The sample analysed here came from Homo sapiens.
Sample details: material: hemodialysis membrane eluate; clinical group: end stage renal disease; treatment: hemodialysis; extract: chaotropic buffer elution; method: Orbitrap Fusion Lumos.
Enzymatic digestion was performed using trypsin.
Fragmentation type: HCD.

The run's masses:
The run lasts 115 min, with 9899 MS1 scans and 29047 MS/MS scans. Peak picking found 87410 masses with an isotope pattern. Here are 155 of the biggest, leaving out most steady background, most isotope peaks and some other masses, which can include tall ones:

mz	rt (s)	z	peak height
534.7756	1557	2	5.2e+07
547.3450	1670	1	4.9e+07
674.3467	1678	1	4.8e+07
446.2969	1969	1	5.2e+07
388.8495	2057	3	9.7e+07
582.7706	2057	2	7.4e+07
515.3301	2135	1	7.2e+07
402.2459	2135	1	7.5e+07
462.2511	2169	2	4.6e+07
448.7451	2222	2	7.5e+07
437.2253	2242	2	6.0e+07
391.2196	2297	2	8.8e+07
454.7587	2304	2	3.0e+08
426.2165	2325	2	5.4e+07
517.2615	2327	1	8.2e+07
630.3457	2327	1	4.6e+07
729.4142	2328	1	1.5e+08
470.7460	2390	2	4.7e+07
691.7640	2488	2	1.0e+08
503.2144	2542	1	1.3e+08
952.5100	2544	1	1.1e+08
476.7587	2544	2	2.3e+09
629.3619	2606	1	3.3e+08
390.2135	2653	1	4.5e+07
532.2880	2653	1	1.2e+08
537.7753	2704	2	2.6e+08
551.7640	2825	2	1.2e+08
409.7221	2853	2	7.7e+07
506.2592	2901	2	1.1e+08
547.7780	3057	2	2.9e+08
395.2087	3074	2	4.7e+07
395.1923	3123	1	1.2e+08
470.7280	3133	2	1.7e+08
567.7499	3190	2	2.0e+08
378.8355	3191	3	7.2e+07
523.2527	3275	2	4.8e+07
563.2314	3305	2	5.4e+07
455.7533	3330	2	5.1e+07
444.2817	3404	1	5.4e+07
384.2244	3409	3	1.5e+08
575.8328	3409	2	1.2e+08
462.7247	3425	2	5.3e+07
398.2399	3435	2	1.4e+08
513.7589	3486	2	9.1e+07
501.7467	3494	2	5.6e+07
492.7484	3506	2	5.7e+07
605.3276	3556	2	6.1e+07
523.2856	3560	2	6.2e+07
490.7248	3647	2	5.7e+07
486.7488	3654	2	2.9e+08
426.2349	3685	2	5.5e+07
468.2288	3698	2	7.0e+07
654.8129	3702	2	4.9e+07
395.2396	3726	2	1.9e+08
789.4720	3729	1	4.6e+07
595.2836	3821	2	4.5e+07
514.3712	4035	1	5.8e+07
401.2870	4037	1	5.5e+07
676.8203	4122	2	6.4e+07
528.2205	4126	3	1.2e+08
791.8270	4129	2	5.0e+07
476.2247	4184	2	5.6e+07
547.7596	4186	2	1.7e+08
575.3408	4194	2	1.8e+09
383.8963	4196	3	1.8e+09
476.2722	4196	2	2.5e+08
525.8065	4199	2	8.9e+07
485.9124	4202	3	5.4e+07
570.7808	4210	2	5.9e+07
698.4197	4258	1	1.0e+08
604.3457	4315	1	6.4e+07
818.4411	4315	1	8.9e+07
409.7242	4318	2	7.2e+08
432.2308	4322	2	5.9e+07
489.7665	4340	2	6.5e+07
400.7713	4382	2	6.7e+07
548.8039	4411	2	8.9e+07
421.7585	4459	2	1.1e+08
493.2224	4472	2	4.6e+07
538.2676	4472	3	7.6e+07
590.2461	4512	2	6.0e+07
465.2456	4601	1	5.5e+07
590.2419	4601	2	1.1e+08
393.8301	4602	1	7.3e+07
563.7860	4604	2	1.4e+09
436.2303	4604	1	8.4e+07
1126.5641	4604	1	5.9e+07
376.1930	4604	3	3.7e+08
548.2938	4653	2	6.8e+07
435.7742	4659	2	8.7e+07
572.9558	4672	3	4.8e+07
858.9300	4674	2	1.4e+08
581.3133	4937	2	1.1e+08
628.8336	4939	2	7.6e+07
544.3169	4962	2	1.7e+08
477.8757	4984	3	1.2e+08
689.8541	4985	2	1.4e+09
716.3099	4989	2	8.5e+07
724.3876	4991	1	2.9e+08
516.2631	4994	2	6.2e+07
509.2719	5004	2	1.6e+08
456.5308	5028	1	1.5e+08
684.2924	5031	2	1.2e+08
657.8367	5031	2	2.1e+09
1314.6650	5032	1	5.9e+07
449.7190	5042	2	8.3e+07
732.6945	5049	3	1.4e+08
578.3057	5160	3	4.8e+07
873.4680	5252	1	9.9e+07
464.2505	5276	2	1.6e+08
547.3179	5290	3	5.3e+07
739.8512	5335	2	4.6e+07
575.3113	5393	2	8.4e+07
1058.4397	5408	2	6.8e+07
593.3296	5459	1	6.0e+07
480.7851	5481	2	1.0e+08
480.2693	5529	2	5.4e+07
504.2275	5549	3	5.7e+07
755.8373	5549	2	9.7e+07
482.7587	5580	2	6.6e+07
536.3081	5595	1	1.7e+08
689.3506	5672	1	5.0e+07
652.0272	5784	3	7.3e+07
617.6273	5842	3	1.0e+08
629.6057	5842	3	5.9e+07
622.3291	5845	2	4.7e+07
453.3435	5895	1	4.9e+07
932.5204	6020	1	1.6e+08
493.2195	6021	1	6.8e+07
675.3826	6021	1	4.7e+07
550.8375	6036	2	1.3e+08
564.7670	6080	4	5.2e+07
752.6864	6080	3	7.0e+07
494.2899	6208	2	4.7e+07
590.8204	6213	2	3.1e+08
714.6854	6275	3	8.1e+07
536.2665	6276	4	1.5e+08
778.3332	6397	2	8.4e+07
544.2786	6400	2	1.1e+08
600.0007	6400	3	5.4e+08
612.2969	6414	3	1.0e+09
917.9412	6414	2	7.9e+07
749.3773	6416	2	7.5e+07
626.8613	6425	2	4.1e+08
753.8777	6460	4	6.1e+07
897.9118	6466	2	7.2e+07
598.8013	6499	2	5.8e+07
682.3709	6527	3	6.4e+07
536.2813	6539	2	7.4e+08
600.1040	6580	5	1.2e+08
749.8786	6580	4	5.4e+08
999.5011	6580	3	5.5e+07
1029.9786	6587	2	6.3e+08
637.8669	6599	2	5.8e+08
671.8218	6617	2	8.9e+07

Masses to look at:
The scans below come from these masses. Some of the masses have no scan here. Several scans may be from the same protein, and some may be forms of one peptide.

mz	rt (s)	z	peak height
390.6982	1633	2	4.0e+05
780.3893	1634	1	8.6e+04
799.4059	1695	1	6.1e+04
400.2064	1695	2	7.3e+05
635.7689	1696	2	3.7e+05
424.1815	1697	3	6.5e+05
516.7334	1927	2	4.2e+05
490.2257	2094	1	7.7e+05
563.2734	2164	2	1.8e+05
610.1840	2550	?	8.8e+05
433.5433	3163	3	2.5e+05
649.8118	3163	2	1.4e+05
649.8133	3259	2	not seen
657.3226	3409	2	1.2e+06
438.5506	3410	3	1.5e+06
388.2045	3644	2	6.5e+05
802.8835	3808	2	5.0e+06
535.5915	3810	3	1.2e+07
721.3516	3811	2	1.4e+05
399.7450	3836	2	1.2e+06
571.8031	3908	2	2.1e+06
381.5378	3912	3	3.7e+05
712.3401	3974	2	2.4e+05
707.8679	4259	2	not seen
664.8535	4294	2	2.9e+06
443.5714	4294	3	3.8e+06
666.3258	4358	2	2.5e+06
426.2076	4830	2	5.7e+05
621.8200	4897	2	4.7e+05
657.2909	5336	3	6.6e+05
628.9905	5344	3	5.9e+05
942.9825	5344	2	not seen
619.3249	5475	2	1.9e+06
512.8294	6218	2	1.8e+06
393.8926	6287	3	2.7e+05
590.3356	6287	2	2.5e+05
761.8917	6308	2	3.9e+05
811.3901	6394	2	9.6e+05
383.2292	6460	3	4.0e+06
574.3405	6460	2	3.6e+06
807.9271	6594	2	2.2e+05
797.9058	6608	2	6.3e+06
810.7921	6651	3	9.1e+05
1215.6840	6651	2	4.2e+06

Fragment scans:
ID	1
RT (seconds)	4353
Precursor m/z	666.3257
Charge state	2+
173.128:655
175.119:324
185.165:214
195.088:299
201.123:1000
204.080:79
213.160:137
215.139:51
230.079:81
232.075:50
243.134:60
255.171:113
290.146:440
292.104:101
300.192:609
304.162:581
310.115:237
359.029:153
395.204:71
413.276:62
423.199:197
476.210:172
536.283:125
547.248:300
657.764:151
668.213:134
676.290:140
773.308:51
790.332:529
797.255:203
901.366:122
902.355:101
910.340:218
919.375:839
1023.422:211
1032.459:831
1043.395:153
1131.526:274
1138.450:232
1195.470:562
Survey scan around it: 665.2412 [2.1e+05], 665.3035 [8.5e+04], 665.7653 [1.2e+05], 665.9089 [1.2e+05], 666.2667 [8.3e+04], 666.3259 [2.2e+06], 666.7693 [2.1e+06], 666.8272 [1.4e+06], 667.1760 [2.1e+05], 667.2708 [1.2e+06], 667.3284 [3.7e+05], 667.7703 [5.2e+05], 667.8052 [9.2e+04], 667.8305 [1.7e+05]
ID: SLVIENEAGDER
Conf.: very high
From: Inter-alpha-trypsin inhibitor heavy chain H2 (ITIH2, P19823)
Peak assignments:
* 201.12 = b2
* 919.38 = y8
* 1032.46 = y9
* 173.13 = a2
* 300.19 = b3
* 304.16 = y2
* 790.33 = y7
* 175.12 = y1
* 547.25 = y5
* 1131.53 = y10
* 185.17 = int. LV-CO
* 476.21 = y4
* 676.29 = y6
* 213.16 = int. LV
* 901.37 = y8-H2O
* 902.36 = y8-NH3
* 413.28 = b4
* 243.13 = int. IE
* 773.31 = y7-NH3
* 215.14 = int. IE-CO

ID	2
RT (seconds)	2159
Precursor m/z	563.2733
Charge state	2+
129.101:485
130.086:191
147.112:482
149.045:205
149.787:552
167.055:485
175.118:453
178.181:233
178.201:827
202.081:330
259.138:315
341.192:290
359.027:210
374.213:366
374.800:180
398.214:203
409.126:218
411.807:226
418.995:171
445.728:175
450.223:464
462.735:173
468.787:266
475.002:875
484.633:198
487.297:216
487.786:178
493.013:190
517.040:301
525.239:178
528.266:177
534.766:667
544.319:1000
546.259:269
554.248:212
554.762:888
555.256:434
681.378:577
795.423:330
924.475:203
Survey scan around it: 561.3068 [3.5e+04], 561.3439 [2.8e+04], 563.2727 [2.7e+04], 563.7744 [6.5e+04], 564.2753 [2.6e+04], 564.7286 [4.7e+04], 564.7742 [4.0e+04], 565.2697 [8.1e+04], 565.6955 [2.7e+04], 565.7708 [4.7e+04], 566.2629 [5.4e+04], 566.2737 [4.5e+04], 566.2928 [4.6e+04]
ID: SNENHGIAQR
Conf.: very high
From: Inter-alpha-trypsin inhibitor heavy chain H2 (ITIH2, P19823)
Peak assignments:
* 544.32 = y5
* 554.76 = p-NH3++
* 681.38 = y6
* 175.12 = y1
* 374.21 = y3
* 795.42 = y7
* 202.08 = b2
* 341.19 = y6++
* 487.30 = y4
* 398.21 = y7++
* 462.74 = y8++

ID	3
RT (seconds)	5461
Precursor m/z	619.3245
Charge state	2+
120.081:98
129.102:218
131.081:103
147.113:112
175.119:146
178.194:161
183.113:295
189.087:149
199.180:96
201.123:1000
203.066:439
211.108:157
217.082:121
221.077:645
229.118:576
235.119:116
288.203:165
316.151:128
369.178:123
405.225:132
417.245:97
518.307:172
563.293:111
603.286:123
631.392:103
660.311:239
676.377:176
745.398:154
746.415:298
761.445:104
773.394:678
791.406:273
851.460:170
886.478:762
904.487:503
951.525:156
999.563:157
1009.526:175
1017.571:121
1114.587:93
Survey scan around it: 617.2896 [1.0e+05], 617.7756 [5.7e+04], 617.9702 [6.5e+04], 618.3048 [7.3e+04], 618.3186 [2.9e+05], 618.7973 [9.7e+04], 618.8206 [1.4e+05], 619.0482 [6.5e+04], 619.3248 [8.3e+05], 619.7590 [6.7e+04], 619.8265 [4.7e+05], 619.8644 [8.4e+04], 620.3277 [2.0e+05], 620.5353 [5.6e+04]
ID: EVGTPHGIILDS
Conf.: high
From: Hemopexin (HPX, P02790)
Peak assignments:
* 201.12 = a2
* 886.48 = b9-H2O
* 773.39 = b8-H2O
* 221.08 = y2
* 229.12 = b2
* 904.49 = b9
* 203.07 = y2-H2O
* 791.41 = b8
* 660.31 = b7-H2O
* 1009.53 = y10
* 518.31 = int. PHGII
* 851.46 = y8
* 211.11 = b2-H2O
* 999.56 = b10-H2O
* 405.23 = int. PHGI
* 316.15 = y3-H2O
* 369.18 = b4-H2O
* 603.29 = b6-H2O
* 1017.57 = b10
* 235.12 = int. PH
* 631.39 = int. PHGIIL
* 1114.59 = b11-H2O

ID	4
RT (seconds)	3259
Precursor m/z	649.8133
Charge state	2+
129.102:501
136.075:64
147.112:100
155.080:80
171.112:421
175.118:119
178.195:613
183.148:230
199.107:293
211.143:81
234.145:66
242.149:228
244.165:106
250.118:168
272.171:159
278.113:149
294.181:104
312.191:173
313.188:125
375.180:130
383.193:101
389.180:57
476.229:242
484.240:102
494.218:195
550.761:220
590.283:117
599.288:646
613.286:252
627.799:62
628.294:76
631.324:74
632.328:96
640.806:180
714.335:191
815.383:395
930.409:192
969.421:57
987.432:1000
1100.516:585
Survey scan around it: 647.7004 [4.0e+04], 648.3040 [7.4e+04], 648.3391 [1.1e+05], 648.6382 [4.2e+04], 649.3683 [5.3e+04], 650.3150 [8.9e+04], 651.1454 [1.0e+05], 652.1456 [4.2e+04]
ID: TPLGDTTHTCPR
Conf.: very high
From: Immunoglobulin heavy constant gamma 3 (IGHG3, P01860)
Peak assignments:
* 987.43 = y9
* 599.29 = y11++
* 1100.52 = y10
* 171.11 = a2
* 815.38 = y7
* 199.11 = b2
* 613.29 = y5
* 476.23 = y4
* 183.15 = int. PL-CO
* 550.76 = y10++
* 494.22 = y9++
* 930.41 = y8
* 714.34 = y6
* 640.81 = p-H2O++
* 312.19 = b3
* 272.17 = y2
* 375.18 = y3
* 175.12 = y1
* 590.28 = y11-H2O++
* 294.18 = b3-H2O
* 484.24 = b5
* 383.19 = int. PLGD
* 211.14 = int. PL
* 969.42 = y9-H2O

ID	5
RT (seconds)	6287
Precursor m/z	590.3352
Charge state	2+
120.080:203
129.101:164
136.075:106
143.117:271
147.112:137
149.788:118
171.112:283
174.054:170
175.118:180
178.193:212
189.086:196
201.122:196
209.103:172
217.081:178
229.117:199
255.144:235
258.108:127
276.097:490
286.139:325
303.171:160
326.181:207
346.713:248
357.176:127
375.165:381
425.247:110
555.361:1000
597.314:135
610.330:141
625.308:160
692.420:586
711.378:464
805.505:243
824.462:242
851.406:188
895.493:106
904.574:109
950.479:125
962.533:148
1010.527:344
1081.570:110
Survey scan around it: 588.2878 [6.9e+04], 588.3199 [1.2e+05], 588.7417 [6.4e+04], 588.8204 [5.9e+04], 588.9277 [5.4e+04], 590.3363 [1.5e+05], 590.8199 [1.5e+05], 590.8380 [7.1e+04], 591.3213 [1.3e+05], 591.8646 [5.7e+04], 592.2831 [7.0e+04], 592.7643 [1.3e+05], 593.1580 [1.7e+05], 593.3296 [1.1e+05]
ID: GW[Dioxidation]VIHPLGLR
Conf.: high
From: Band 3 anion transport protein (SLC4A1, P02730)
Peak assignments:
* 555.36 = y5
* 692.42 = y6
* 276.10 = b2
* 375.17 = b3
* 346.71 = y6++
* 805.51 = y7
* 175.12 = y1
* 625.31 = b5
* 597.31 = a5
* 904.57 = y8

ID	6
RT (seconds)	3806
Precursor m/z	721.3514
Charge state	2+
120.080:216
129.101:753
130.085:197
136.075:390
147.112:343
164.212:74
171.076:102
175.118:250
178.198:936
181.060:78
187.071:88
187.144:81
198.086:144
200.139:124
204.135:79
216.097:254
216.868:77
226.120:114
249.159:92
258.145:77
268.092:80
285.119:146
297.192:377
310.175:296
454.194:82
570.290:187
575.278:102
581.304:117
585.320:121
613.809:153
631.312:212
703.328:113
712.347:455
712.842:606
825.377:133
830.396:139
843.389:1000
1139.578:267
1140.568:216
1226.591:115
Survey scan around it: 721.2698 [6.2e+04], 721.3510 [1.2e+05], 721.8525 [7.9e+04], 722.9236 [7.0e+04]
ID: QSSPAKPDSSFYK
Conf.: very high
From: Band 3 anion transport protein (SLC4A1, P02730)
Peak assignments:
* 843.39 = y7
* 129.10 = y1-H2O
* 712.84 = p-NH3++
* 712.35 = p-H2O++
* 136.08 = immonium Y
* 297.19 = int. PAK
* 147.11 = y1
* 310.18 = y2
* 1139.58 = y10
* 216.10 = b2
* 120.08 = immonium F
* 631.31 = y5
* 130.09 = y1-NH3
* 570.29 = y10++
* 613.81 = y11++
* 285.12 = b3-H2O
* 198.09 = b2-H2O
* 825.38 = y7-H2O
* 200.14 = int. AK
* 581.30 = b6-H2O
* 1226.59 = y11
* 454.19 = b5-NH3

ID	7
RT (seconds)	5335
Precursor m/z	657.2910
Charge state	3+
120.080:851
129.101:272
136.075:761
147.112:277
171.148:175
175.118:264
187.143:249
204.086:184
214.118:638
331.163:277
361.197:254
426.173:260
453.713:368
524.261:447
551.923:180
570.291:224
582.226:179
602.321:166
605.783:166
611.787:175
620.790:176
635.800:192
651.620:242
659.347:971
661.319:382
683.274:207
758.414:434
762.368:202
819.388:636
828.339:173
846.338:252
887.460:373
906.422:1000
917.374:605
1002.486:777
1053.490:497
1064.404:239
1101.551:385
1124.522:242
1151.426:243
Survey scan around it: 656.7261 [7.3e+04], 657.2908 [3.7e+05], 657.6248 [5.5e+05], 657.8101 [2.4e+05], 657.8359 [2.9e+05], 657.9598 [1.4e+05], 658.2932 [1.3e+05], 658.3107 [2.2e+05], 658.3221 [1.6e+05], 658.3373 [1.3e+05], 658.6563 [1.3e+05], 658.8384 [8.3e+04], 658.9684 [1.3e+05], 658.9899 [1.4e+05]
ID: SDNHGATYAFSGTHYWR
Conf.: very high
From: Hemopexin (HPX, P02790)
Peak assignments:
* 906.42 = y7
* 120.08 = immonium F
* 136.08 = immonium Y
* 819.39 = y6
* 917.37 = b9
* 1053.49 = y8
* 524.26 = y3
* 661.32 = y4
* 453.71 = y7++
* 331.16 = y4++
* 175.12 = y1
* 361.20 = y2
* 846.34 = b8
* 651.62 = p-NH3+++
* 1124.52 = y9
* 683.27 = b7
* 762.37 = y5
* 551.92 = y14+++
* 582.23 = b6

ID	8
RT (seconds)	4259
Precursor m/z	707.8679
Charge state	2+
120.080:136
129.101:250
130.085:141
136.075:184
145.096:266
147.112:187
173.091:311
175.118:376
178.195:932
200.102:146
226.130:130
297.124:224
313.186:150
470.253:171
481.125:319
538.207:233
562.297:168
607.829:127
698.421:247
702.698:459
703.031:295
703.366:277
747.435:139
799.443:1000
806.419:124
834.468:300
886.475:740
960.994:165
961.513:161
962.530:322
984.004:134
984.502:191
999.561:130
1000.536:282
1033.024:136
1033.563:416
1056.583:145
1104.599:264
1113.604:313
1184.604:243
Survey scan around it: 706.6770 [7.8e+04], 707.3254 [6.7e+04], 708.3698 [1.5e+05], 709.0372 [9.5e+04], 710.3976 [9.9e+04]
ID: TAEGGLSPAQVTGAR
Conf.: very high
From: Sarcoplasmic/endoplasmic reticulum calcium ATPase 3 (ATP2A3, Q93084)
Peak assignments:
* 799.44 = y8
* 886.48 = y9
* 175.12 = y1
* 1113.60 = y12
* 173.09 = b2
* 145.10 = a2
* 1056.58 = y11
* 999.56 = y10

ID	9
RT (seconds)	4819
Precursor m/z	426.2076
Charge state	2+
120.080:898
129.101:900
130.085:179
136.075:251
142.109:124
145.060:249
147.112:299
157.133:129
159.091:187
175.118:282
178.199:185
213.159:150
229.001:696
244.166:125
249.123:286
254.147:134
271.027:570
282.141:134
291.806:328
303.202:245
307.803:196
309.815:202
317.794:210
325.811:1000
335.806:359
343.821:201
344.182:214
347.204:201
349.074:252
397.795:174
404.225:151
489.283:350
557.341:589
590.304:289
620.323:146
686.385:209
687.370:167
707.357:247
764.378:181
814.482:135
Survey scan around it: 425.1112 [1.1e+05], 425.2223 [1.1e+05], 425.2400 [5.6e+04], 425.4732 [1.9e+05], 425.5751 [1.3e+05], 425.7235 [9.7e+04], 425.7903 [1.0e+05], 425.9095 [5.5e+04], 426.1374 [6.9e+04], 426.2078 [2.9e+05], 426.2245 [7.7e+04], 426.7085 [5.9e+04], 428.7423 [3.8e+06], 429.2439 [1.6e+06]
ID: SGSMWGVK
Conf.: very high
From: Inter-alpha-trypsin inhibitor heavy chain H2 (ITIH2, P19823)
Peak assignments:
* 129.10 = y1-H2O
* 489.28 = y4
* 147.11 = y1
* 145.06 = b2
* 707.36 = y6
* 303.20 = y3
* 159.09 = immonium W
* 764.38 = y7
* 130.09 = y1-NH3
* 620.32 = y5

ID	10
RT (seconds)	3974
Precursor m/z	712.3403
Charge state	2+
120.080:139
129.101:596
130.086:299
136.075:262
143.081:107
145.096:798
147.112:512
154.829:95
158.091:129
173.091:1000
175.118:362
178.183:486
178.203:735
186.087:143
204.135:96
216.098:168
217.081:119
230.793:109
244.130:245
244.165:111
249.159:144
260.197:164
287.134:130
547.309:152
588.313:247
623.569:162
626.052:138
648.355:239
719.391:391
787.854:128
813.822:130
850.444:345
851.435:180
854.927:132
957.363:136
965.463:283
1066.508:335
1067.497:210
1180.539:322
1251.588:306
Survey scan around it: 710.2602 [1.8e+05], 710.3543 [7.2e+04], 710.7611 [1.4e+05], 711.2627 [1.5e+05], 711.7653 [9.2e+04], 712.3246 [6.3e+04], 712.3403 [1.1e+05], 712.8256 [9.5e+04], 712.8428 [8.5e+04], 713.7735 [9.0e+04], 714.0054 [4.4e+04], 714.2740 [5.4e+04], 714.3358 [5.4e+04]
ID: TAANTDMATSEALK
Conf.: very high
From: Dynamin-1-like protein (DNM1L, O00429)
Peak assignments:
* 173.09 = b2
* 145.10 = a2
* 129.10 = y1-H2O
* 147.11 = y1
* 719.39 = y7
* 850.44 = y8
* 1066.51 = y10
* 1180.54 = y11
* 1251.59 = y12
* 130.09 = y1-NH3
* 965.46 = y9
* 244.13 = b3
* 648.36 = y6
* 216.10 = int. NT
* 260.20 = y2
* 547.31 = y5
* 186.09 = int. AN
* 287.13 = int. ANT
* 158.09 = int. AN-CO
* 217.08 = int. TD
* 143.08 = int. AA

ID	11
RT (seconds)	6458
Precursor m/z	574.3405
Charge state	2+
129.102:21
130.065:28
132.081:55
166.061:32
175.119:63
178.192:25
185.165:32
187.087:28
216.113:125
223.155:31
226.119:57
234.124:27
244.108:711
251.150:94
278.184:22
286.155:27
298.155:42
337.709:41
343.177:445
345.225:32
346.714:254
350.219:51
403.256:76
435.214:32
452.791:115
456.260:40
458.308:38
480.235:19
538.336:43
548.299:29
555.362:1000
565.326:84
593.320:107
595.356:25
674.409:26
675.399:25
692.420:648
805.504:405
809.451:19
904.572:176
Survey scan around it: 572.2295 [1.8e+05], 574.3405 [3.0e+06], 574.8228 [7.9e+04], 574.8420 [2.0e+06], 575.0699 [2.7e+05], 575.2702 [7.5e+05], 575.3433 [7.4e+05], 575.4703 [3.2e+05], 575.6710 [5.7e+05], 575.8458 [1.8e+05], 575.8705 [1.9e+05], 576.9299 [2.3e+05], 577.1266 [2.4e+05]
Against scan 5, this peptide measures about 31.99 Da lighter. Shared peaks include scan 5's y1, y5, y6, y6++, y7 and y8. Shifted by that mass: scan 5's b2 to 244.11, b3 to 343.18, b5 to 593.32.
ID: GWVIHPLGLR
Conf.: very high
From: Band 3 anion transport protein (SLC4A1, P02730)
Peak assignments:
* 555.36 = y5
* 244.11 = b2
* 692.42 = y6
* 343.18 = b3
* 805.50 = y7
* 346.71 = y6++
* 904.57 = y8
* 216.11 = a2
* 452.79 = y8++
* 593.32 = b5
* 251.15 = int. IH
* 565.33 = a5
* 403.26 = y7++
* 175.12 = y1
* 350.22 = int. VIH
* 538.34 = y5-NH3
* 456.26 = b4
* 458.31 = y4
* 345.23 = y3
* 223.16 = int. IH-CO
* 286.16 = int. WV
* 675.40 = y6-NH3
* 278.18 = y5++

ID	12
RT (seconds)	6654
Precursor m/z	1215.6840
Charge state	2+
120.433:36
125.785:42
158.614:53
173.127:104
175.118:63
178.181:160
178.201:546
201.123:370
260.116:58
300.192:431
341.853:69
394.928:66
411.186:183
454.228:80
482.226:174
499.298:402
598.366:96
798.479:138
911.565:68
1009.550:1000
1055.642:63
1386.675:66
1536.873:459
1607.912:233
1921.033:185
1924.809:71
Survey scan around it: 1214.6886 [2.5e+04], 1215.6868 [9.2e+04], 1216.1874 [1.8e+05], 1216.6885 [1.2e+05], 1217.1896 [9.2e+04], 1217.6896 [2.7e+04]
ID: SLVLPPTDAPSEQALLSLVPVQR
Conf.: very high
From: Band 3 anion transport protein (SLC4A1, P02730)
Peak assignments:
* 1009.55 = y19++
* 1536.87 = y14
* 300.19 = b3
* 499.30 = y4
* 201.12 = b2
* 1607.91 = y15
* 1921.03 = y18
* 411.19 = int. PPTD
* 482.23 = int. PPTDA
* 798.48 = y7
* 173.13 = a2
* 598.37 = y5
* 911.57 = y8
* 175.12 = y1

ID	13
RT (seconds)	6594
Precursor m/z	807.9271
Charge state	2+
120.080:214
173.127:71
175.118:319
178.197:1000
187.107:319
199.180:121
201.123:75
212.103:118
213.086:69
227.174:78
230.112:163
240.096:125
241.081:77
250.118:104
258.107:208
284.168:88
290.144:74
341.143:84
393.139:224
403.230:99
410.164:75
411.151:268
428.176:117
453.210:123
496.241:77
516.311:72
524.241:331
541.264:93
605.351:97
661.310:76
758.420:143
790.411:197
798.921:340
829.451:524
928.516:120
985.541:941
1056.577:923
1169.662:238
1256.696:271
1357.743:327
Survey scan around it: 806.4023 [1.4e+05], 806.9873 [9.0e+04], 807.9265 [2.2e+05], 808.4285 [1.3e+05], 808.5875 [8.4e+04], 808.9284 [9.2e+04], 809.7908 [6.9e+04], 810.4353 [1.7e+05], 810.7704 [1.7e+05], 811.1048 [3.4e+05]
ID: QETSLAGVANQLLDR
Conf.: very high
From: Band 3 anion transport protein (SLC4A1, P02730)
Peak assignments:
* 985.54 = y9
* 1056.58 = y10
* 829.45 = y7
* 798.92 = p-H2O++
* 1357.74 = y13
* 175.12 = y1
* 1256.70 = y12
* 1169.66 = y11
* 258.11 = b2
* 230.11 = a2
* 758.42 = y6
* 240.10 = b2-H2O
* 199.18 = int. LL-CO
* 928.52 = y8
* 428.18 = b4-H2O
* 403.23 = y3
* 541.26 = b5-H2O
* 341.14 = b3-H2O
* 227.17 = int. LL
* 241.08 = b2-NH3
* 201.12 = int. SL
* 290.14 = y2
* 516.31 = y4
* 173.13 = int. SL-CO

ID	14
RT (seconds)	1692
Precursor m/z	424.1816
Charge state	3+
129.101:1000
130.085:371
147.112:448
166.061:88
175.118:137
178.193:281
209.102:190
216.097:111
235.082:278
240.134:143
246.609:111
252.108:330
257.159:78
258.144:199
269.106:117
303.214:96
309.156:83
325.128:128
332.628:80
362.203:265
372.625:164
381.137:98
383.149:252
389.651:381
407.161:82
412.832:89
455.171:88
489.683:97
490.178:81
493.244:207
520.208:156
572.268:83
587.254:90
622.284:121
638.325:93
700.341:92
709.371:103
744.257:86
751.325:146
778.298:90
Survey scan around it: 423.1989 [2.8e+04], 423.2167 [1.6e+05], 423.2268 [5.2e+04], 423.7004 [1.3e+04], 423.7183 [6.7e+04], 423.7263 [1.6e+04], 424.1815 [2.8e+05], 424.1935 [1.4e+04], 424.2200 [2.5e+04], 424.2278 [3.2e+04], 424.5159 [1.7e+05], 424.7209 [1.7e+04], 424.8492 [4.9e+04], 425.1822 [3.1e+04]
ID: NHMHEEMSQK
Conf.: very high
From: Sarcoplasmic/endoplasmic reticulum calcium ATPase 3 (ATP2A3, Q93084)
Peak assignments:
* 129.10 = y1-H2O
* 147.11 = y1
* 389.65 = b6++
* 130.09 = y1-NH3
* 252.11 = b2
* 235.08 = b2-NH3
* 362.20 = y3
* 383.15 = b3
* 493.24 = y4
* 258.14 = y2-NH3
* 520.21 = b4
* 751.33 = y6
* 325.13 = b5++
* 622.28 = y5
* 269.11 = int. HM
* 216.10 = int. SQ
* 381.14 = b6-NH3++
* 489.68 = b8-H2O++
* 778.30 = b6
* 455.17 = b7++
* 490.18 = b8-NH3++
* 257.16 = y2-H2O

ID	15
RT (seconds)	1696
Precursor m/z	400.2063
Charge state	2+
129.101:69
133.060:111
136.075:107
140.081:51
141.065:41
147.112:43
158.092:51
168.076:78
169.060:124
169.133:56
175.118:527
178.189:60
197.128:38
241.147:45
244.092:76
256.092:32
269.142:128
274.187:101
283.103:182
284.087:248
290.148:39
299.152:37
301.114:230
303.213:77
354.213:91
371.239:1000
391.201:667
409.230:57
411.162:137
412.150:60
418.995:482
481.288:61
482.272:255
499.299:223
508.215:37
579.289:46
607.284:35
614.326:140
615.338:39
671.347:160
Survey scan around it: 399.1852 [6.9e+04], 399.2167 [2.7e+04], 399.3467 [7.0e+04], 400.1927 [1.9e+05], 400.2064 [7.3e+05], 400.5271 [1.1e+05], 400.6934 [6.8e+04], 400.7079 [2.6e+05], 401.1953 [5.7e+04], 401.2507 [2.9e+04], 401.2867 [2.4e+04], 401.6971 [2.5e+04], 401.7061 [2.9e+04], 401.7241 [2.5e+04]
ID: QGDQPVR
Conf.: very high
From: Sarcoplasmic/endoplasmic reticulum calcium ATPase 3 (ATP2A3, Q93084)
Peak assignments:
* 371.24 = y3
* 391.20 = p-H2O++
* 175.12 = y1
* 482.27 = y4-NH3
* 284.09 = b3-NH3
* 301.11 = b3
* 499.30 = y4
* 283.10 = b3-H2O
* 671.35 = y6
* 614.33 = y5
* 411.16 = b4-H2O
* 169.06 = b2-NH3
* 274.19 = y2
* 354.21 = y3-NH3
* 168.08 = b2-H2O
* 244.09 = int. DQ
* 481.29 = y4-H2O
* 412.15 = b4-NH3
* 169.13 = int. PV-CO
* 158.09 = a2
* 197.13 = int. PV
* 299.15 = y5-NH3++
* 508.22 = b5-H2O
* 607.28 = b6-H2O

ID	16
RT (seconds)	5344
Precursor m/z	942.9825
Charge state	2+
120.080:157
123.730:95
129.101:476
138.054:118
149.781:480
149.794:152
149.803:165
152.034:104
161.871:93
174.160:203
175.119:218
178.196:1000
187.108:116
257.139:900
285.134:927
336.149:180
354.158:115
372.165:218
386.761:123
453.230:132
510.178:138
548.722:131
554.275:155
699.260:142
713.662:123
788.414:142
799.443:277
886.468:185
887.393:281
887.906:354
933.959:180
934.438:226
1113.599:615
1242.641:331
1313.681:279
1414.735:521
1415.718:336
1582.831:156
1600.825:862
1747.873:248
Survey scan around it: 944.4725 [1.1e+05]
Compared with scan 8, the neutral mass is about 470.23 Da heavier. Recurring here: scan 8's y1, y8, y9 and y12.
ID: HFSVTAEGGLSPAQVTGAR
Conf.: very high
From: Sarcoplasmic/endoplasmic reticulum calcium ATPase 3 (ATP2A3, Q93084)
Peak assignments:
* 285.13 = b2
* 257.14 = a2
* 1600.83 = y17
* 1113.60 = y12
* 1414.74 = y15
* 1242.64 = y13
* 1313.68 = y14
* 799.44 = y8
* 175.12 = y1
* 372.17 = b3
* 886.47 = y9
* 120.08 = immonium F
* 1582.83 = y17-H2O
* 554.28 = b5-H2O
* 187.11 = int. SV
* 354.16 = b3-H2O

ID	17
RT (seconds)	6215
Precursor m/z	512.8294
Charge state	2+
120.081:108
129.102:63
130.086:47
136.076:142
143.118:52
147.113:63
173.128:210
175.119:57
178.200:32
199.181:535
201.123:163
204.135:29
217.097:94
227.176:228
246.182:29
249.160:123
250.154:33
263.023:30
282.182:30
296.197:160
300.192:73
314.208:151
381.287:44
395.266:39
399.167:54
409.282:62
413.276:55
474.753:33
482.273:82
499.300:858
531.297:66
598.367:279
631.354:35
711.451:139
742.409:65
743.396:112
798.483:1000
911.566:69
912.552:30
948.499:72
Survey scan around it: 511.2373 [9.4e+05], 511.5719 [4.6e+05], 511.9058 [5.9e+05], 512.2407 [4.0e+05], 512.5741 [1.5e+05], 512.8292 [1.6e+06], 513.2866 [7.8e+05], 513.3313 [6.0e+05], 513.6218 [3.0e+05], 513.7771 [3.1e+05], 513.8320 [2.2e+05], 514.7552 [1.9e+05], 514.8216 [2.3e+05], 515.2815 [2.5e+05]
Compared with scan 12, the neutral mass is about 1405.71 Da lighter. The peaks in common include that scan's y1, y4, y5, y7 and y8.
ID: LLSLVPVQR
Conf.: very high
From: Band 3 anion transport protein (SLC4A1, P02730)
Peak assignments:
* 798.48 = y7
* 499.30 = y4
* 199.18 = a2
* 598.37 = y5
* 227.18 = b2
* 173.13 = int. LS-CO
* 201.12 = int. LS
* 296.20 = b3-H2O
* 314.21 = b3
* 711.45 = y6
* 482.27 = y4-NH3
* 300.19 = int. SLV
* 911.57 = y8
* 409.28 = b4-H2O
* 175.12 = y1
* 413.28 = int. LSLV
* 250.15 = y4++
* 282.18 = int. SLV-H2O

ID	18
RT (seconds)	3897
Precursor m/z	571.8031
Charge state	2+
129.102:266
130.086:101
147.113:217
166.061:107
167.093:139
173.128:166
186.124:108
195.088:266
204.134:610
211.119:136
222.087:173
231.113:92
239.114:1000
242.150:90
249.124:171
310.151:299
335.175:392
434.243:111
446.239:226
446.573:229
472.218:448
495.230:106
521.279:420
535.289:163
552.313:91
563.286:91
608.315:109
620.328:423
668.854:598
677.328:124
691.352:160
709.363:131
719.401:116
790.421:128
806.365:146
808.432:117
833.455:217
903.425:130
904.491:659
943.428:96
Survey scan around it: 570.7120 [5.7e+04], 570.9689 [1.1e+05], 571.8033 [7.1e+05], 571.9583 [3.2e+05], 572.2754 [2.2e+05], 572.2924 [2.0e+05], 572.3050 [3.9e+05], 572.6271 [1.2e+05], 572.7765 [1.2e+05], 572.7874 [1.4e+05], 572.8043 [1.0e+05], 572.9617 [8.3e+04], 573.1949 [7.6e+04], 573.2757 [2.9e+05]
ID: THANALTVMGK
Conf.: very high
From: Band 3 anion transport protein (SLC4A1, P02730)
Peak assignments:
* 239.11 = b2
* 904.49 = y9
* 204.13 = y2
* 521.28 = y10++
* 335.18 = y3
* 310.15 = b3
* 129.10 = y1-H2O
* 833.46 = y8
* 147.11 = y1
* 535.29 = y5
* 691.35 = b7-H2O
* 211.12 = a2
* 709.36 = b7
* 790.42 = b8-H2O
* 808.43 = b8
* 434.24 = y4
* 608.32 = b6
* 186.12 = y2-H2O
* 495.23 = b5
* 130.09 = y1-NH3
* 563.29 = p-NH3++

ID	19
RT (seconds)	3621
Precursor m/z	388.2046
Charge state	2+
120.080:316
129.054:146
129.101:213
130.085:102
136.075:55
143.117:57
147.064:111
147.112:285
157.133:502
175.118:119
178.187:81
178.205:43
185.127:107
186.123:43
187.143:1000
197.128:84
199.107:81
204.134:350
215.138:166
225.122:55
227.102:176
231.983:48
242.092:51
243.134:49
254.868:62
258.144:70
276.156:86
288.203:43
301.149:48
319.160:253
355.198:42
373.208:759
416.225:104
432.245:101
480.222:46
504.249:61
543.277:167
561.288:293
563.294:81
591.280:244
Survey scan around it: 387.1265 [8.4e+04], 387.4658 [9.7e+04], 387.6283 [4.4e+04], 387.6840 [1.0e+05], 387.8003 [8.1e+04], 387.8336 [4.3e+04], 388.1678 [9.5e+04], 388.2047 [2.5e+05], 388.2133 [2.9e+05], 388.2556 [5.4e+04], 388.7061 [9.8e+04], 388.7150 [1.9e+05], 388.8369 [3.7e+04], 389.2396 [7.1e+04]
ID: ALSMPEK
Conf.: very high
From: F-box only protein 7 (FBXO7, Q9Y3I1)
Peak assignments:
* 373.21 = y3
* 157.13 = a2
* 147.11 = y1
* 591.28 = y5
* 129.10 = y1-H2O
* 185.13 = b2
* 130.09 = y1-NH3
* 276.16 = y2
* 258.14 = y2-H2O
* 504.25 = y4
* 355.20 = y3-H2O

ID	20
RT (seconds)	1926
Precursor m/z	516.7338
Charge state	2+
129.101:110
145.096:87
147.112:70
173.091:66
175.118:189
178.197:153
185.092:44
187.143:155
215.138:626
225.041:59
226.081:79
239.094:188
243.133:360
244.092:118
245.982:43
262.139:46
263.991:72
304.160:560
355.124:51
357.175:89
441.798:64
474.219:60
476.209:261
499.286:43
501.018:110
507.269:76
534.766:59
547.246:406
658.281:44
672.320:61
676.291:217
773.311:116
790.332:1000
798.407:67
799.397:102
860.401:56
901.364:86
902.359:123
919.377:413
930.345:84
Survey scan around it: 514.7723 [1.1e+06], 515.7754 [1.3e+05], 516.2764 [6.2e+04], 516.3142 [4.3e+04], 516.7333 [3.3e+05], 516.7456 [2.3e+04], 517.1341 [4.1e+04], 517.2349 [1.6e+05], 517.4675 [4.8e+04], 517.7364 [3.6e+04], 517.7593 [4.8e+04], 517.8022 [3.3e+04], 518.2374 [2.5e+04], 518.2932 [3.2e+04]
Against scan 1, this peptide measures about 299.18 Da lighter. Shared peaks include scan 1's y1, y2, y4, y5, y6, y7 and y8.
ID: IENEAGDER
Conf.: very high
From: Inter-alpha-trypsin inhibitor heavy chain H2 (ITIH2, P19823)
Peak assignments:
* 790.33 = y7
* 215.14 = a2
* 304.16 = y2
* 919.38 = y8
* 547.25 = y5
* 243.13 = b2
* 476.21 = y4
* 676.29 = y6
* 175.12 = y1
* 902.36 = y8-NH3
* 244.09 = int. EN
* 773.31 = y7-NH3
* 357.18 = b3
* 901.36 = y8-H2O
* 226.08 = int. EN-H2O
* 658.28 = y6-H2O

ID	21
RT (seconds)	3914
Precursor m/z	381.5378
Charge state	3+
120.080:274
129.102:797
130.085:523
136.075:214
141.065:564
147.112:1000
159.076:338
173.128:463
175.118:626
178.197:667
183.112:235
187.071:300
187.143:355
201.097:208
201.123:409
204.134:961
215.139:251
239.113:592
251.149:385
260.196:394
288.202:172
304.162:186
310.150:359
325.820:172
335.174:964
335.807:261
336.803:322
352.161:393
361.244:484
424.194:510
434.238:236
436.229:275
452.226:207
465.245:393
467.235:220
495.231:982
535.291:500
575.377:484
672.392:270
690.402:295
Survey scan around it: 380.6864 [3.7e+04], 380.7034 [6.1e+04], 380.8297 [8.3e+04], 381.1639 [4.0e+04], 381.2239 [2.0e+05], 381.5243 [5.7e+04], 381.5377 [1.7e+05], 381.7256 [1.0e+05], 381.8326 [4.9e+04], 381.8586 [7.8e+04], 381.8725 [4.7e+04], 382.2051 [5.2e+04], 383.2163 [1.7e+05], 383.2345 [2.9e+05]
The same neutral mass as scan 18, in a different charge state and at about the same time. Shared peaks include that scan's b2, b3, b5, y1, y2, y3, y4 and y5.
ID: THANALTVMGK
Conf.: very high
From: Band 3 anion transport protein (SLC4A1, P02730)
Peak assignments:
* 147.11 = y1
* 495.23 = b5
* 335.17 = y3
* 204.13 = y2
* 129.10 = y1-H2O
* 239.11 = b2
* 130.09 = y1-NH3
* 424.19 = b4
* 535.29 = y5
* 310.15 = b3
* 434.24 = y4
* 467.24 = a5

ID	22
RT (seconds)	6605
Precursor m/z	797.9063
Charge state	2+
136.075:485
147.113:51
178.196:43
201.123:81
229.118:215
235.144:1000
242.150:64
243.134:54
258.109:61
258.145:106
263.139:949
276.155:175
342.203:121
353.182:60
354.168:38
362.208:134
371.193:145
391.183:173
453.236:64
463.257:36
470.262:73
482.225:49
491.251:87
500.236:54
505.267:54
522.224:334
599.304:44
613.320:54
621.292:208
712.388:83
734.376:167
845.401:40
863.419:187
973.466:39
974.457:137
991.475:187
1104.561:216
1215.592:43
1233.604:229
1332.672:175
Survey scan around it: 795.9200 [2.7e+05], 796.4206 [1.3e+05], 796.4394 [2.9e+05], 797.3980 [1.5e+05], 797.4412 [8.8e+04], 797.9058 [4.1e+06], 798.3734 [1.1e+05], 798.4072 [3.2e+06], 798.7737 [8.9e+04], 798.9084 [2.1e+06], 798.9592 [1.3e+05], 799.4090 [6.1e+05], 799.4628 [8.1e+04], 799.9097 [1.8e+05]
ID: VYVELQELVMDEK
Conf.: very high
From: Band 3 anion transport protein (SLC4A1, P02730)
Peak assignments:
* 235.14 = a2
* 263.14 = b2
* 136.08 = immonium Y
* 522.22 = y4
* 1233.60 = y10
* 1104.56 = y9
* 229.12 = int. VE
* 621.29 = y5
* 991.48 = y8
* 863.42 = y7
* 276.16 = y2
* 1332.67 = y11
* 391.18 = y3
* 734.38 = y6
* 371.19 = int. ELQ
* 974.46 = y8-NH3
* 362.21 = b3
* 342.20 = int. VEL
* 258.15 = y2-H2O
* 491.25 = b4
* 201.12 = int. VE-CO
* 470.26 = int. VELQ
* 242.15 = int. LQ
* 258.11 = int. QE
* 353.18 = int. ELQ-H2O
* 505.27 = int. YVEL
* 243.13 = int. EL
* 500.24 = int. ELQE
* 147.11 = y1
* 1215.59 = y10-H2O
* 845.40 = y7-H2O
* 973.47 = y8-H2O
* 463.26 = a4

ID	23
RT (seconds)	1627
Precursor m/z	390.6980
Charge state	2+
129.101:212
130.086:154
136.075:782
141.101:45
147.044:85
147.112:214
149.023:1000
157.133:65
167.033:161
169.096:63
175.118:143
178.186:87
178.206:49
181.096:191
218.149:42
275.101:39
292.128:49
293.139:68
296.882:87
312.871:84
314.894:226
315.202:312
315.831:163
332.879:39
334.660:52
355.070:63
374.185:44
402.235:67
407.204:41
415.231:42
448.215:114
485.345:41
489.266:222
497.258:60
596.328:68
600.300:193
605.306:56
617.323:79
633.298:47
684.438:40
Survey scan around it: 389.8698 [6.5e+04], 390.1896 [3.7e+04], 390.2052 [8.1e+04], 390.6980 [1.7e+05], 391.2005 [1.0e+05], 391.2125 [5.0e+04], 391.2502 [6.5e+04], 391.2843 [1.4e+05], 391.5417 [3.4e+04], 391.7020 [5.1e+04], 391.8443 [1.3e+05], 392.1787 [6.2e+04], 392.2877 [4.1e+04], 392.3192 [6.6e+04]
ID: YQSSPAK
Conf.: very high
From: Band 3 anion transport protein (SLC4A1, P02730)
Peak assignments:
* 136.08 = immonium Y
* 315.20 = y3
* 489.27 = y5
* 147.11 = y1
* 129.10 = y1-H2O
* 600.30 = y6-NH3
* 130.09 = y1-NH3
* 617.32 = y6
* 402.24 = y4
* 292.13 = b2
* 218.15 = y2
* 275.10 = b2-NH3

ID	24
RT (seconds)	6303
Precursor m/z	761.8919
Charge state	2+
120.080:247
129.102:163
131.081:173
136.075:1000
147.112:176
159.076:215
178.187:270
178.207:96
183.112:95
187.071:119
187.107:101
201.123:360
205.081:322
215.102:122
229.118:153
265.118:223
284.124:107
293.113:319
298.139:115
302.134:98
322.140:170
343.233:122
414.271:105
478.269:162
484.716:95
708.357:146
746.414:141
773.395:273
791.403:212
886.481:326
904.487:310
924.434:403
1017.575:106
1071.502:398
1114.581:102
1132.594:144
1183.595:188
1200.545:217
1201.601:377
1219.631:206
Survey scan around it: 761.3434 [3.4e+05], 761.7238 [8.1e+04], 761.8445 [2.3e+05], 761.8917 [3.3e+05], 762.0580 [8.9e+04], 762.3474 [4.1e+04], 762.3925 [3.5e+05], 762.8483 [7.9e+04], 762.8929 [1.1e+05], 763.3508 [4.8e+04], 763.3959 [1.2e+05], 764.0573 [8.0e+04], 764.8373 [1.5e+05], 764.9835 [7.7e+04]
Against scan 3, this peptide measures about 285.13 Da heavier. The peaks in common include that scan's b2, b8, b9 and b10.
ID: EVGTPHGIILDSVDA
Conf.: very high
From: Hemopexin (HPX, P02790)
Peak assignments:
* 201.12 = a2
* 886.48 = b9-H2O
* 205.08 = y2
* 904.49 = b9
* 773.40 = b8-H2O
* 791.40 = b8
* 1219.63 = b12
* 229.12 = b2
* 708.36 = b14-H2O++
* 1132.59 = b11
* 187.07 = y2-H2O
* 284.12 = int. DSV-H2O
* 1017.58 = b10
* 1114.58 = b11-H2O
* 302.13 = int. DSV

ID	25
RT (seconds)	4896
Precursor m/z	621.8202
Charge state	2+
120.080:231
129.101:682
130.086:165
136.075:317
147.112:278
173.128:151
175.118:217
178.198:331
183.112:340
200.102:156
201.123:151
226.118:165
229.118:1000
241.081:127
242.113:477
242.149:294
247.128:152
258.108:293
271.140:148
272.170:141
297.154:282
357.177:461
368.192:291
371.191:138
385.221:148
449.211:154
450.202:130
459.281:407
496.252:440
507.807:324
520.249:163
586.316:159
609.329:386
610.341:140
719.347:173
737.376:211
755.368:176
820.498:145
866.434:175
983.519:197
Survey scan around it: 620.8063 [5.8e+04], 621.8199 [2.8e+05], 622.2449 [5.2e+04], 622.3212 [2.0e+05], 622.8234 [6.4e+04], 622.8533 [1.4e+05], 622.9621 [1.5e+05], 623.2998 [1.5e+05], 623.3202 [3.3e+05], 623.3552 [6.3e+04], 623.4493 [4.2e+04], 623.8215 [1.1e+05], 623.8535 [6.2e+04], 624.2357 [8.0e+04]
ID: ASTPGAAAQIQEV
Conf.: moderate
From: Band 3 anion transport protein (SLC4A1, P02730), if the peptide is right
Peak assignments:
* 229.12 = y2-H2O
* 242.11 = b3-H2O
* 357.18 = b4
* 496.25 = int. PGAAAQ
* 368.19 = int. PGAAA
* 297.15 = int. PGAA
* 983.52 = y10
* 755.37 = b9
* 226.12 = int. PGA
* 200.10 = int. GAA
* 247.13 = y2
* 271.14 = int. AAQ
* 371.19 = int. IQE

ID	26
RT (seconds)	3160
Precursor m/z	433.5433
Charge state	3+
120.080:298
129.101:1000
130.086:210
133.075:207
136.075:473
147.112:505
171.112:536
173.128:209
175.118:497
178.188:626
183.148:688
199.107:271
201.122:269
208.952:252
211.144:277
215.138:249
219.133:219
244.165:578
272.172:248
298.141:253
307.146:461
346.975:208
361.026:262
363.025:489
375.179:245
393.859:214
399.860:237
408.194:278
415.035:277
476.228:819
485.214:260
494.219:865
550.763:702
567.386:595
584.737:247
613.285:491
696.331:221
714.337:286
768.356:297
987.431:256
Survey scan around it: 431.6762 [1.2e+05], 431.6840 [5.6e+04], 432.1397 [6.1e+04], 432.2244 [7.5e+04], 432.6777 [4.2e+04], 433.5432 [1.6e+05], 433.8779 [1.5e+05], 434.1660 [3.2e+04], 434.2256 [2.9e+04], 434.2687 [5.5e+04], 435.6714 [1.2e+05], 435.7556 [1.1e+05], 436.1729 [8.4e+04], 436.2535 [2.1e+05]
Same neutral mass as scan 4, at another charge, but 2 min earlier. Recurring here: scan 4's y2, y3, y4, y5, y6, y9, y9++ and y10++.
ID: TPLGDTTHTCPR
Conf.: very high
From: Immunoglobulin heavy constant gamma 3 (IGHG3, P01860)
Peak assignments:
* 494.22 = y9++
* 476.23 = y4
* 550.76 = y10++
* 183.15 = int. PL-CO
* 171.11 = a2
* 175.12 = y1
* 613.29 = y5
* 307.15 = y5++
* 714.34 = y6
* 408.19 = y7++
* 211.14 = int. PL
* 199.11 = b2
* 485.21 = y9-H2O++
* 987.43 = y9
* 298.14 = y5-H2O++
* 272.17 = y2
* 375.18 = y3
* 399.86 = y11+++
* 696.33 = y6-H2O

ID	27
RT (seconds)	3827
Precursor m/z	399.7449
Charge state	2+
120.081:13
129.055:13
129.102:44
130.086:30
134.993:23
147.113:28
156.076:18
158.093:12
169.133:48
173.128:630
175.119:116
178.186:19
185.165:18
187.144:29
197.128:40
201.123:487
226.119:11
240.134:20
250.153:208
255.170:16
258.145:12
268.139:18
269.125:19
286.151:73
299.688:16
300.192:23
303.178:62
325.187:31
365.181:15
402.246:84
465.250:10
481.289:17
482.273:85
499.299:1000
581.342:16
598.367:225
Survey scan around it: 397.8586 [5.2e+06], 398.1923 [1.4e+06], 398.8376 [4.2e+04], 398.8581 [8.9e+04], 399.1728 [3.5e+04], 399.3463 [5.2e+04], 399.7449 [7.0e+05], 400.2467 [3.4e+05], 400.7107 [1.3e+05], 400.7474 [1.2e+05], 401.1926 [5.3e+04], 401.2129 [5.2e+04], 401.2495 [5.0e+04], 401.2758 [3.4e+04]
Compared with scan 17, the neutral mass is about 226.17 Da lighter. The peaks in common include scan 17's y1, y4, y4++ and y5.
ID: SLVPVQR
Conf.: very high
From: Band 3 anion transport protein (SLC4A1, P02730)
Peak assignments:
* 499.30 = y4
* 173.13 = a2
* 201.12 = b2
* 598.37 = y5
* 250.15 = y4++
* 175.12 = y1
* 482.27 = y4-NH3
* 402.25 = y3
* 286.15 = y2-NH3
* 303.18 = y2
* 169.13 = int. VP-CO
* 197.13 = int. VP
* 325.19 = int. PVQ
* 300.19 = b3
* 481.29 = y4-H2O
* 299.69 = y5++
* 581.34 = y5-NH3
* 158.09 = y1-NH3

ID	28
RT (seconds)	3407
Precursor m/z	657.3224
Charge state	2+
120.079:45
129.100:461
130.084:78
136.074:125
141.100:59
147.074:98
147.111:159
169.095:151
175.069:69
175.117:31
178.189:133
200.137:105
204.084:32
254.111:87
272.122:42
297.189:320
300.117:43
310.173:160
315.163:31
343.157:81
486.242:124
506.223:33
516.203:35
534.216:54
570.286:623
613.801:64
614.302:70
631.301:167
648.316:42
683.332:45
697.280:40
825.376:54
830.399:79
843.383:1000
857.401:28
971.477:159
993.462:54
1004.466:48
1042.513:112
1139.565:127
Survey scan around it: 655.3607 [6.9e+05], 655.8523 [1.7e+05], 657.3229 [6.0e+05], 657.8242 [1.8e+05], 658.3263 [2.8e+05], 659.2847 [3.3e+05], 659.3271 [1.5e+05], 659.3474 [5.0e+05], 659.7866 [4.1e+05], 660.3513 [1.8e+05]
Against scan 6, this peptide measures about 128.06 Da lighter. The peaks in common include scan 6's y1, y2, y5, y7, y10, y10++ and y11++.
ID: SSPAKPDSSFYK
Conf.: very high
From: Band 3 anion transport protein (SLC4A1, P02730)
Peak assignments:
* 843.38 = y7
* 570.29 = y10++
* 129.10 = y1-H2O
* 297.19 = int. PAK
* 631.30 = y5
* 310.17 = y2
* 147.11 = y1
* 971.48 = y8
* 169.10 = int. PA
* 1139.57 = y10
* 136.07 = immonium Y
* 486.24 = y8++
* 1042.51 = y9
* 200.14 = int. AK
* 147.07 = a2
* 254.11 = b3-H2O
* 343.16 = b4
* 130.08 = y1-NH3
* 614.30 = y11++ isotope
* 175.07 = b2
* 613.80 = y11++
* 141.10 = int. PA-CO
* 825.38 = y7-H2O
* 534.22 = int. PDSSF
* 1004.47 = b10
* 120.08 = immonium F
* 683.33 = b7
* 300.12 = int. PDS
* 648.32 = p-H2O++
* 272.12 = b3
* 697.28 = int. PDSSFY
* 315.16 = a4
* 857.40 = b9

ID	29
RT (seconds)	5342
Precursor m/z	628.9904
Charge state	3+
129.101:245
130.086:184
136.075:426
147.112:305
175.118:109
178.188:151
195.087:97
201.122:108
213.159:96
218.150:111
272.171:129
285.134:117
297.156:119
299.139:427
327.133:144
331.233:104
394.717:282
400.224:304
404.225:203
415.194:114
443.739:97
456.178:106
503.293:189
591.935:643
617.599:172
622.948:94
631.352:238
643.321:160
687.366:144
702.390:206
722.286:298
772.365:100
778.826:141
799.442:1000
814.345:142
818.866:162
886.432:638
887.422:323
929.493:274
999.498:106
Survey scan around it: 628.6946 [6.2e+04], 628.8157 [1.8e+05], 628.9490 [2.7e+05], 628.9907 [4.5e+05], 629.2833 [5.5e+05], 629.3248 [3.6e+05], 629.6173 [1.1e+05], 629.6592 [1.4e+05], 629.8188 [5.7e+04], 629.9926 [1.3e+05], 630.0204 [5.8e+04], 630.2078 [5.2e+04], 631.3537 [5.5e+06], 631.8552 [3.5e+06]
Same neutral mass as scan 16, in a different charge state and at about the same time. The peaks in common include scan 16's b2, y1 and y8.
ID: HFSVTAEGGLSPAQVTGAR
Conf.: very high
From: Sarcoplasmic/endoplasmic reticulum calcium ATPase 3 (ATP2A3, Q93084)
Peak assignments:
* 799.44 = y8
* 400.22 = y8++
* 631.35 = y6
* 702.39 = y7
* 404.23 = y4
* 503.29 = y5
* 643.32 = b6
* 297.16 = int. PAQ
* 285.13 = b2
* 415.19 = b8++
* 175.12 = y1
* 999.50 = b10
* 772.37 = b7
* 443.74 = y9++

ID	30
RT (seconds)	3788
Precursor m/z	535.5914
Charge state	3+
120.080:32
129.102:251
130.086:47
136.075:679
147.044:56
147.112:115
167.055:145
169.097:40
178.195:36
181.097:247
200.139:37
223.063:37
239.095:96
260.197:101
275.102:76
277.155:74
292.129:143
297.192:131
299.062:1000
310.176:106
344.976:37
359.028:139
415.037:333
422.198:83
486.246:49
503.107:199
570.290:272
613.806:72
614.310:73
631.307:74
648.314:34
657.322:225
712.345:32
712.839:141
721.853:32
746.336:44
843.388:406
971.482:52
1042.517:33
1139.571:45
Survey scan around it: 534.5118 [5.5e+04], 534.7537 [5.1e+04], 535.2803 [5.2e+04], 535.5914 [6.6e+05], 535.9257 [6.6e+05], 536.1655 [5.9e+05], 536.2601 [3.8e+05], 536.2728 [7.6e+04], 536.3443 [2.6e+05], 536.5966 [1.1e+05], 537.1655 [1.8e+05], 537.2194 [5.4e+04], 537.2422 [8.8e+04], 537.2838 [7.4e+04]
Relative to scan 6, the neutral mass is about 163.06 Da heavier. The two peak together, so the shorter may have broken off the longer in the ion source. Shared peaks include scan 6's y1, y2, y5, y7, y10, y10++ and y11++.
ID: YQSSPAKPDSSFYK
Conf.: very high
From: Band 3 anion transport protein (SLC4A1, P02730)
Peak assignments:
* 136.08 = immonium Y
* 843.39 = y7
* 570.29 = y10++
* 129.10 = y1-H2O
* 657.32 = y12++
* 292.13 = b2
* 712.84 = y13-NH3++
* 297.19 = int. PAK
* 147.11 = y1
* 310.18 = y2
* 422.20 = y7++
* 275.10 = b2-NH3
* 631.31 = y5
* 614.31 = y11++ isotope
* 613.81 = y11++
* 971.48 = y8
* 486.25 = y8++
* 130.09 = y1-NH3
* 1139.57 = y10
* 746.34 = y6
* 169.10 = int. PA
* 200.14 = int. AK
* 648.31 = y12-H2O++
* 1042.52 = y9
* 120.08 = immonium F
* 712.35 = y13-H2O++

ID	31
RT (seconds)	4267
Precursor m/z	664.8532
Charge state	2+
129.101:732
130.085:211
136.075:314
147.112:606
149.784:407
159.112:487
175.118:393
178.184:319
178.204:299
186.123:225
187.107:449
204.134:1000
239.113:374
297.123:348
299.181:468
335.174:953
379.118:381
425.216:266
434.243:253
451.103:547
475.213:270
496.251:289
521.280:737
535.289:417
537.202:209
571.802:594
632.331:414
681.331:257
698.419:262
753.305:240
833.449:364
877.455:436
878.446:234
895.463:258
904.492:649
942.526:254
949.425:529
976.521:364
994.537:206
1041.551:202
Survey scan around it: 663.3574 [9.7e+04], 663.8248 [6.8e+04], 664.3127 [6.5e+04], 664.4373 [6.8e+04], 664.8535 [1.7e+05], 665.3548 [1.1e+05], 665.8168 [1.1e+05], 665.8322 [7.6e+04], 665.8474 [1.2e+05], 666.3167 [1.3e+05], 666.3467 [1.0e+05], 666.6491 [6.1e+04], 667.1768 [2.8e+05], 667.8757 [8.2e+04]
Relative to scan 18, this peptide measures about 186.10 Da heavier. Shared peaks include scan 18's y1, y2, y3, y4, y5, y8, y9 and y10++. Shifted by that mass: scan 18's b2 to 425.22 (b4 here), b3 to 496.25 (b5 here), b5 to 681.33 (b7 here), b7 to 895.46 (b9 here), b8 to 994.54 (b10 here).
ID: SVTHANALTVMGK
Conf.: very high
From: Band 3 anion transport protein (SLC4A1, P02730)
Peak assignments:
* 204.13 = y2
* 335.17 = y3
* 521.28 = y10++
* 129.10 = y1-H2O
* 904.49 = y9
* 147.11 = y1
* 571.80 = y11++
* 159.11 = a2
* 187.11 = b2
* 877.46 = b9-H2O
* 535.29 = y5
* 239.11 = int. TH
* 833.45 = y8
* 976.52 = b10-H2O
* 496.25 = b5
* 425.22 = b4
* 895.46 = b9
* 681.33 = b7
* 434.24 = y4
* 186.12 = y2-H2O
* 130.09 = y1-NH3
* 994.54 = b10
* 1041.55 = y10

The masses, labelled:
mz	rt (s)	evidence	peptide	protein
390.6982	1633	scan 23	YQSSPAK	SLC4A1
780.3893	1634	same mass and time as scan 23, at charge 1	YQSSPAK	SLC4A1
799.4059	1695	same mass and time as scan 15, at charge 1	QGDQPVR	ATP2A3
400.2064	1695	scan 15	QGDQPVR	ATP2A3
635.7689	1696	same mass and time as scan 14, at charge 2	NHMHEEMSQK	ATP2A3
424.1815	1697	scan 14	NHMHEEMSQK	ATP2A3
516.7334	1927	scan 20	IENEAGDER	ITIH2
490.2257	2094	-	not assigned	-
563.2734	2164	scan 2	SNENHGIAQR	ITIH2
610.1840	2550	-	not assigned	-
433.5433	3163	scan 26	TPLGDTTHTCPR	IGHG3
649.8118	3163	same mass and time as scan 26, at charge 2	TPLGDTTHTCPR	IGHG3
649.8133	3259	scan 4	TPLGDTTHTCPR	IGHG3
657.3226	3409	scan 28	SSPAKPDSSFYK	SLC4A1
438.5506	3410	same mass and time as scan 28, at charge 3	SSPAKPDSSFYK	SLC4A1
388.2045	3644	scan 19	ALSMPEK	FBXO7
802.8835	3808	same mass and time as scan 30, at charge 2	YQSSPAKPDSSFYK	SLC4A1
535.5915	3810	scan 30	YQSSPAKPDSSFYK	SLC4A1
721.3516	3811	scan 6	QSSPAKPDSSFYK	SLC4A1
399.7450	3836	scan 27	SLVPVQR	SLC4A1
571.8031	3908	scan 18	THANALTVMGK	SLC4A1
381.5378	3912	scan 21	THANALTVMGK	SLC4A1
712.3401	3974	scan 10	TAANTDMATSEALK	DNM1L
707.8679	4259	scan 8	TAEGGLSPAQVTGAR	ATP2A3
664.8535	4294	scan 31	SVTHANALTVMGK	SLC4A1
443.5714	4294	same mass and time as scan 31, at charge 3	SVTHANALTVMGK	SLC4A1
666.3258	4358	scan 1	SLVIENEAGDER	ITIH2
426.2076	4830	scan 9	SGSMWGVK	ITIH2
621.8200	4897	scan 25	ASTPGAAAQIQEV (uncertain)	SLC4A1, if the peptide is right
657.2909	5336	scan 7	SDNHGATYAFSGTHYWR	HPX
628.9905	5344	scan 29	HFSVTAEGGLSPAQVTGAR	ATP2A3
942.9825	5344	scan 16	HFSVTAEGGLSPAQVTGAR	ATP2A3
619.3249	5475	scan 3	EVGTPHGIILDS	HPX
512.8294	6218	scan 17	LLSLVPVQR	SLC4A1
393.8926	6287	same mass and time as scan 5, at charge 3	GW[Dioxidation]VIHPLGLR	SLC4A1
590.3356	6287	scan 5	GW[Dioxidation]VIHPLGLR	SLC4A1
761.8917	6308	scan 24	EVGTPHGIILDSVDA	HPX
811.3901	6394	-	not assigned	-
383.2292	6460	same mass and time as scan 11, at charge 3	GWVIHPLGLR	SLC4A1
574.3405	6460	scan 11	GWVIHPLGLR	SLC4A1
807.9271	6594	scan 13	QETSLAGVANQLLDR	SLC4A1
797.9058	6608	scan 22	VYVELQELVMDEK	SLC4A1
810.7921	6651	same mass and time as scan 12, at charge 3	SLVLPPTDAPSEQALLSLVPVQR	SLC4A1
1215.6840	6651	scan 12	SLVLPPTDAPSEQALLSLVPVQR	SLC4A1

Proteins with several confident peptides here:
- Scans 1, 2, 9 and 20: 4 peptides of Inter-alpha-trypsin inhibitor heavy chain H2 (ITIH2, P19823). These scans cover residues 318-325, 466-475 and 627-638 of its 946 residues.
- Scans 3, 7 and 24: 3 peptides of Hemopexin (HPX, P02790). These scans cover residues 268-284 and 348-362 of its 462 residues.
- Scans 5, 6, 11, 12, 13, 17, 18, 21, 22, 23, 27, 28, 30 and 31: 12 peptides of Band 3 anion transport protein (SLC4A1, P02730). These scans cover residues 57-69, 124-138, 318-340, 347-360, 647-656 and 731-743 of its 911 residues. Scan 25 may belong here too.
- Scans 8, 14, 15, 16 and 29: 4 peptides of Sarcoplasmic/endoplasmic reticulum calcium ATPase 3 (ATP2A3, Q93084). These scans cover residues 15-33, 397-403 and 990-999 of its 999 residues.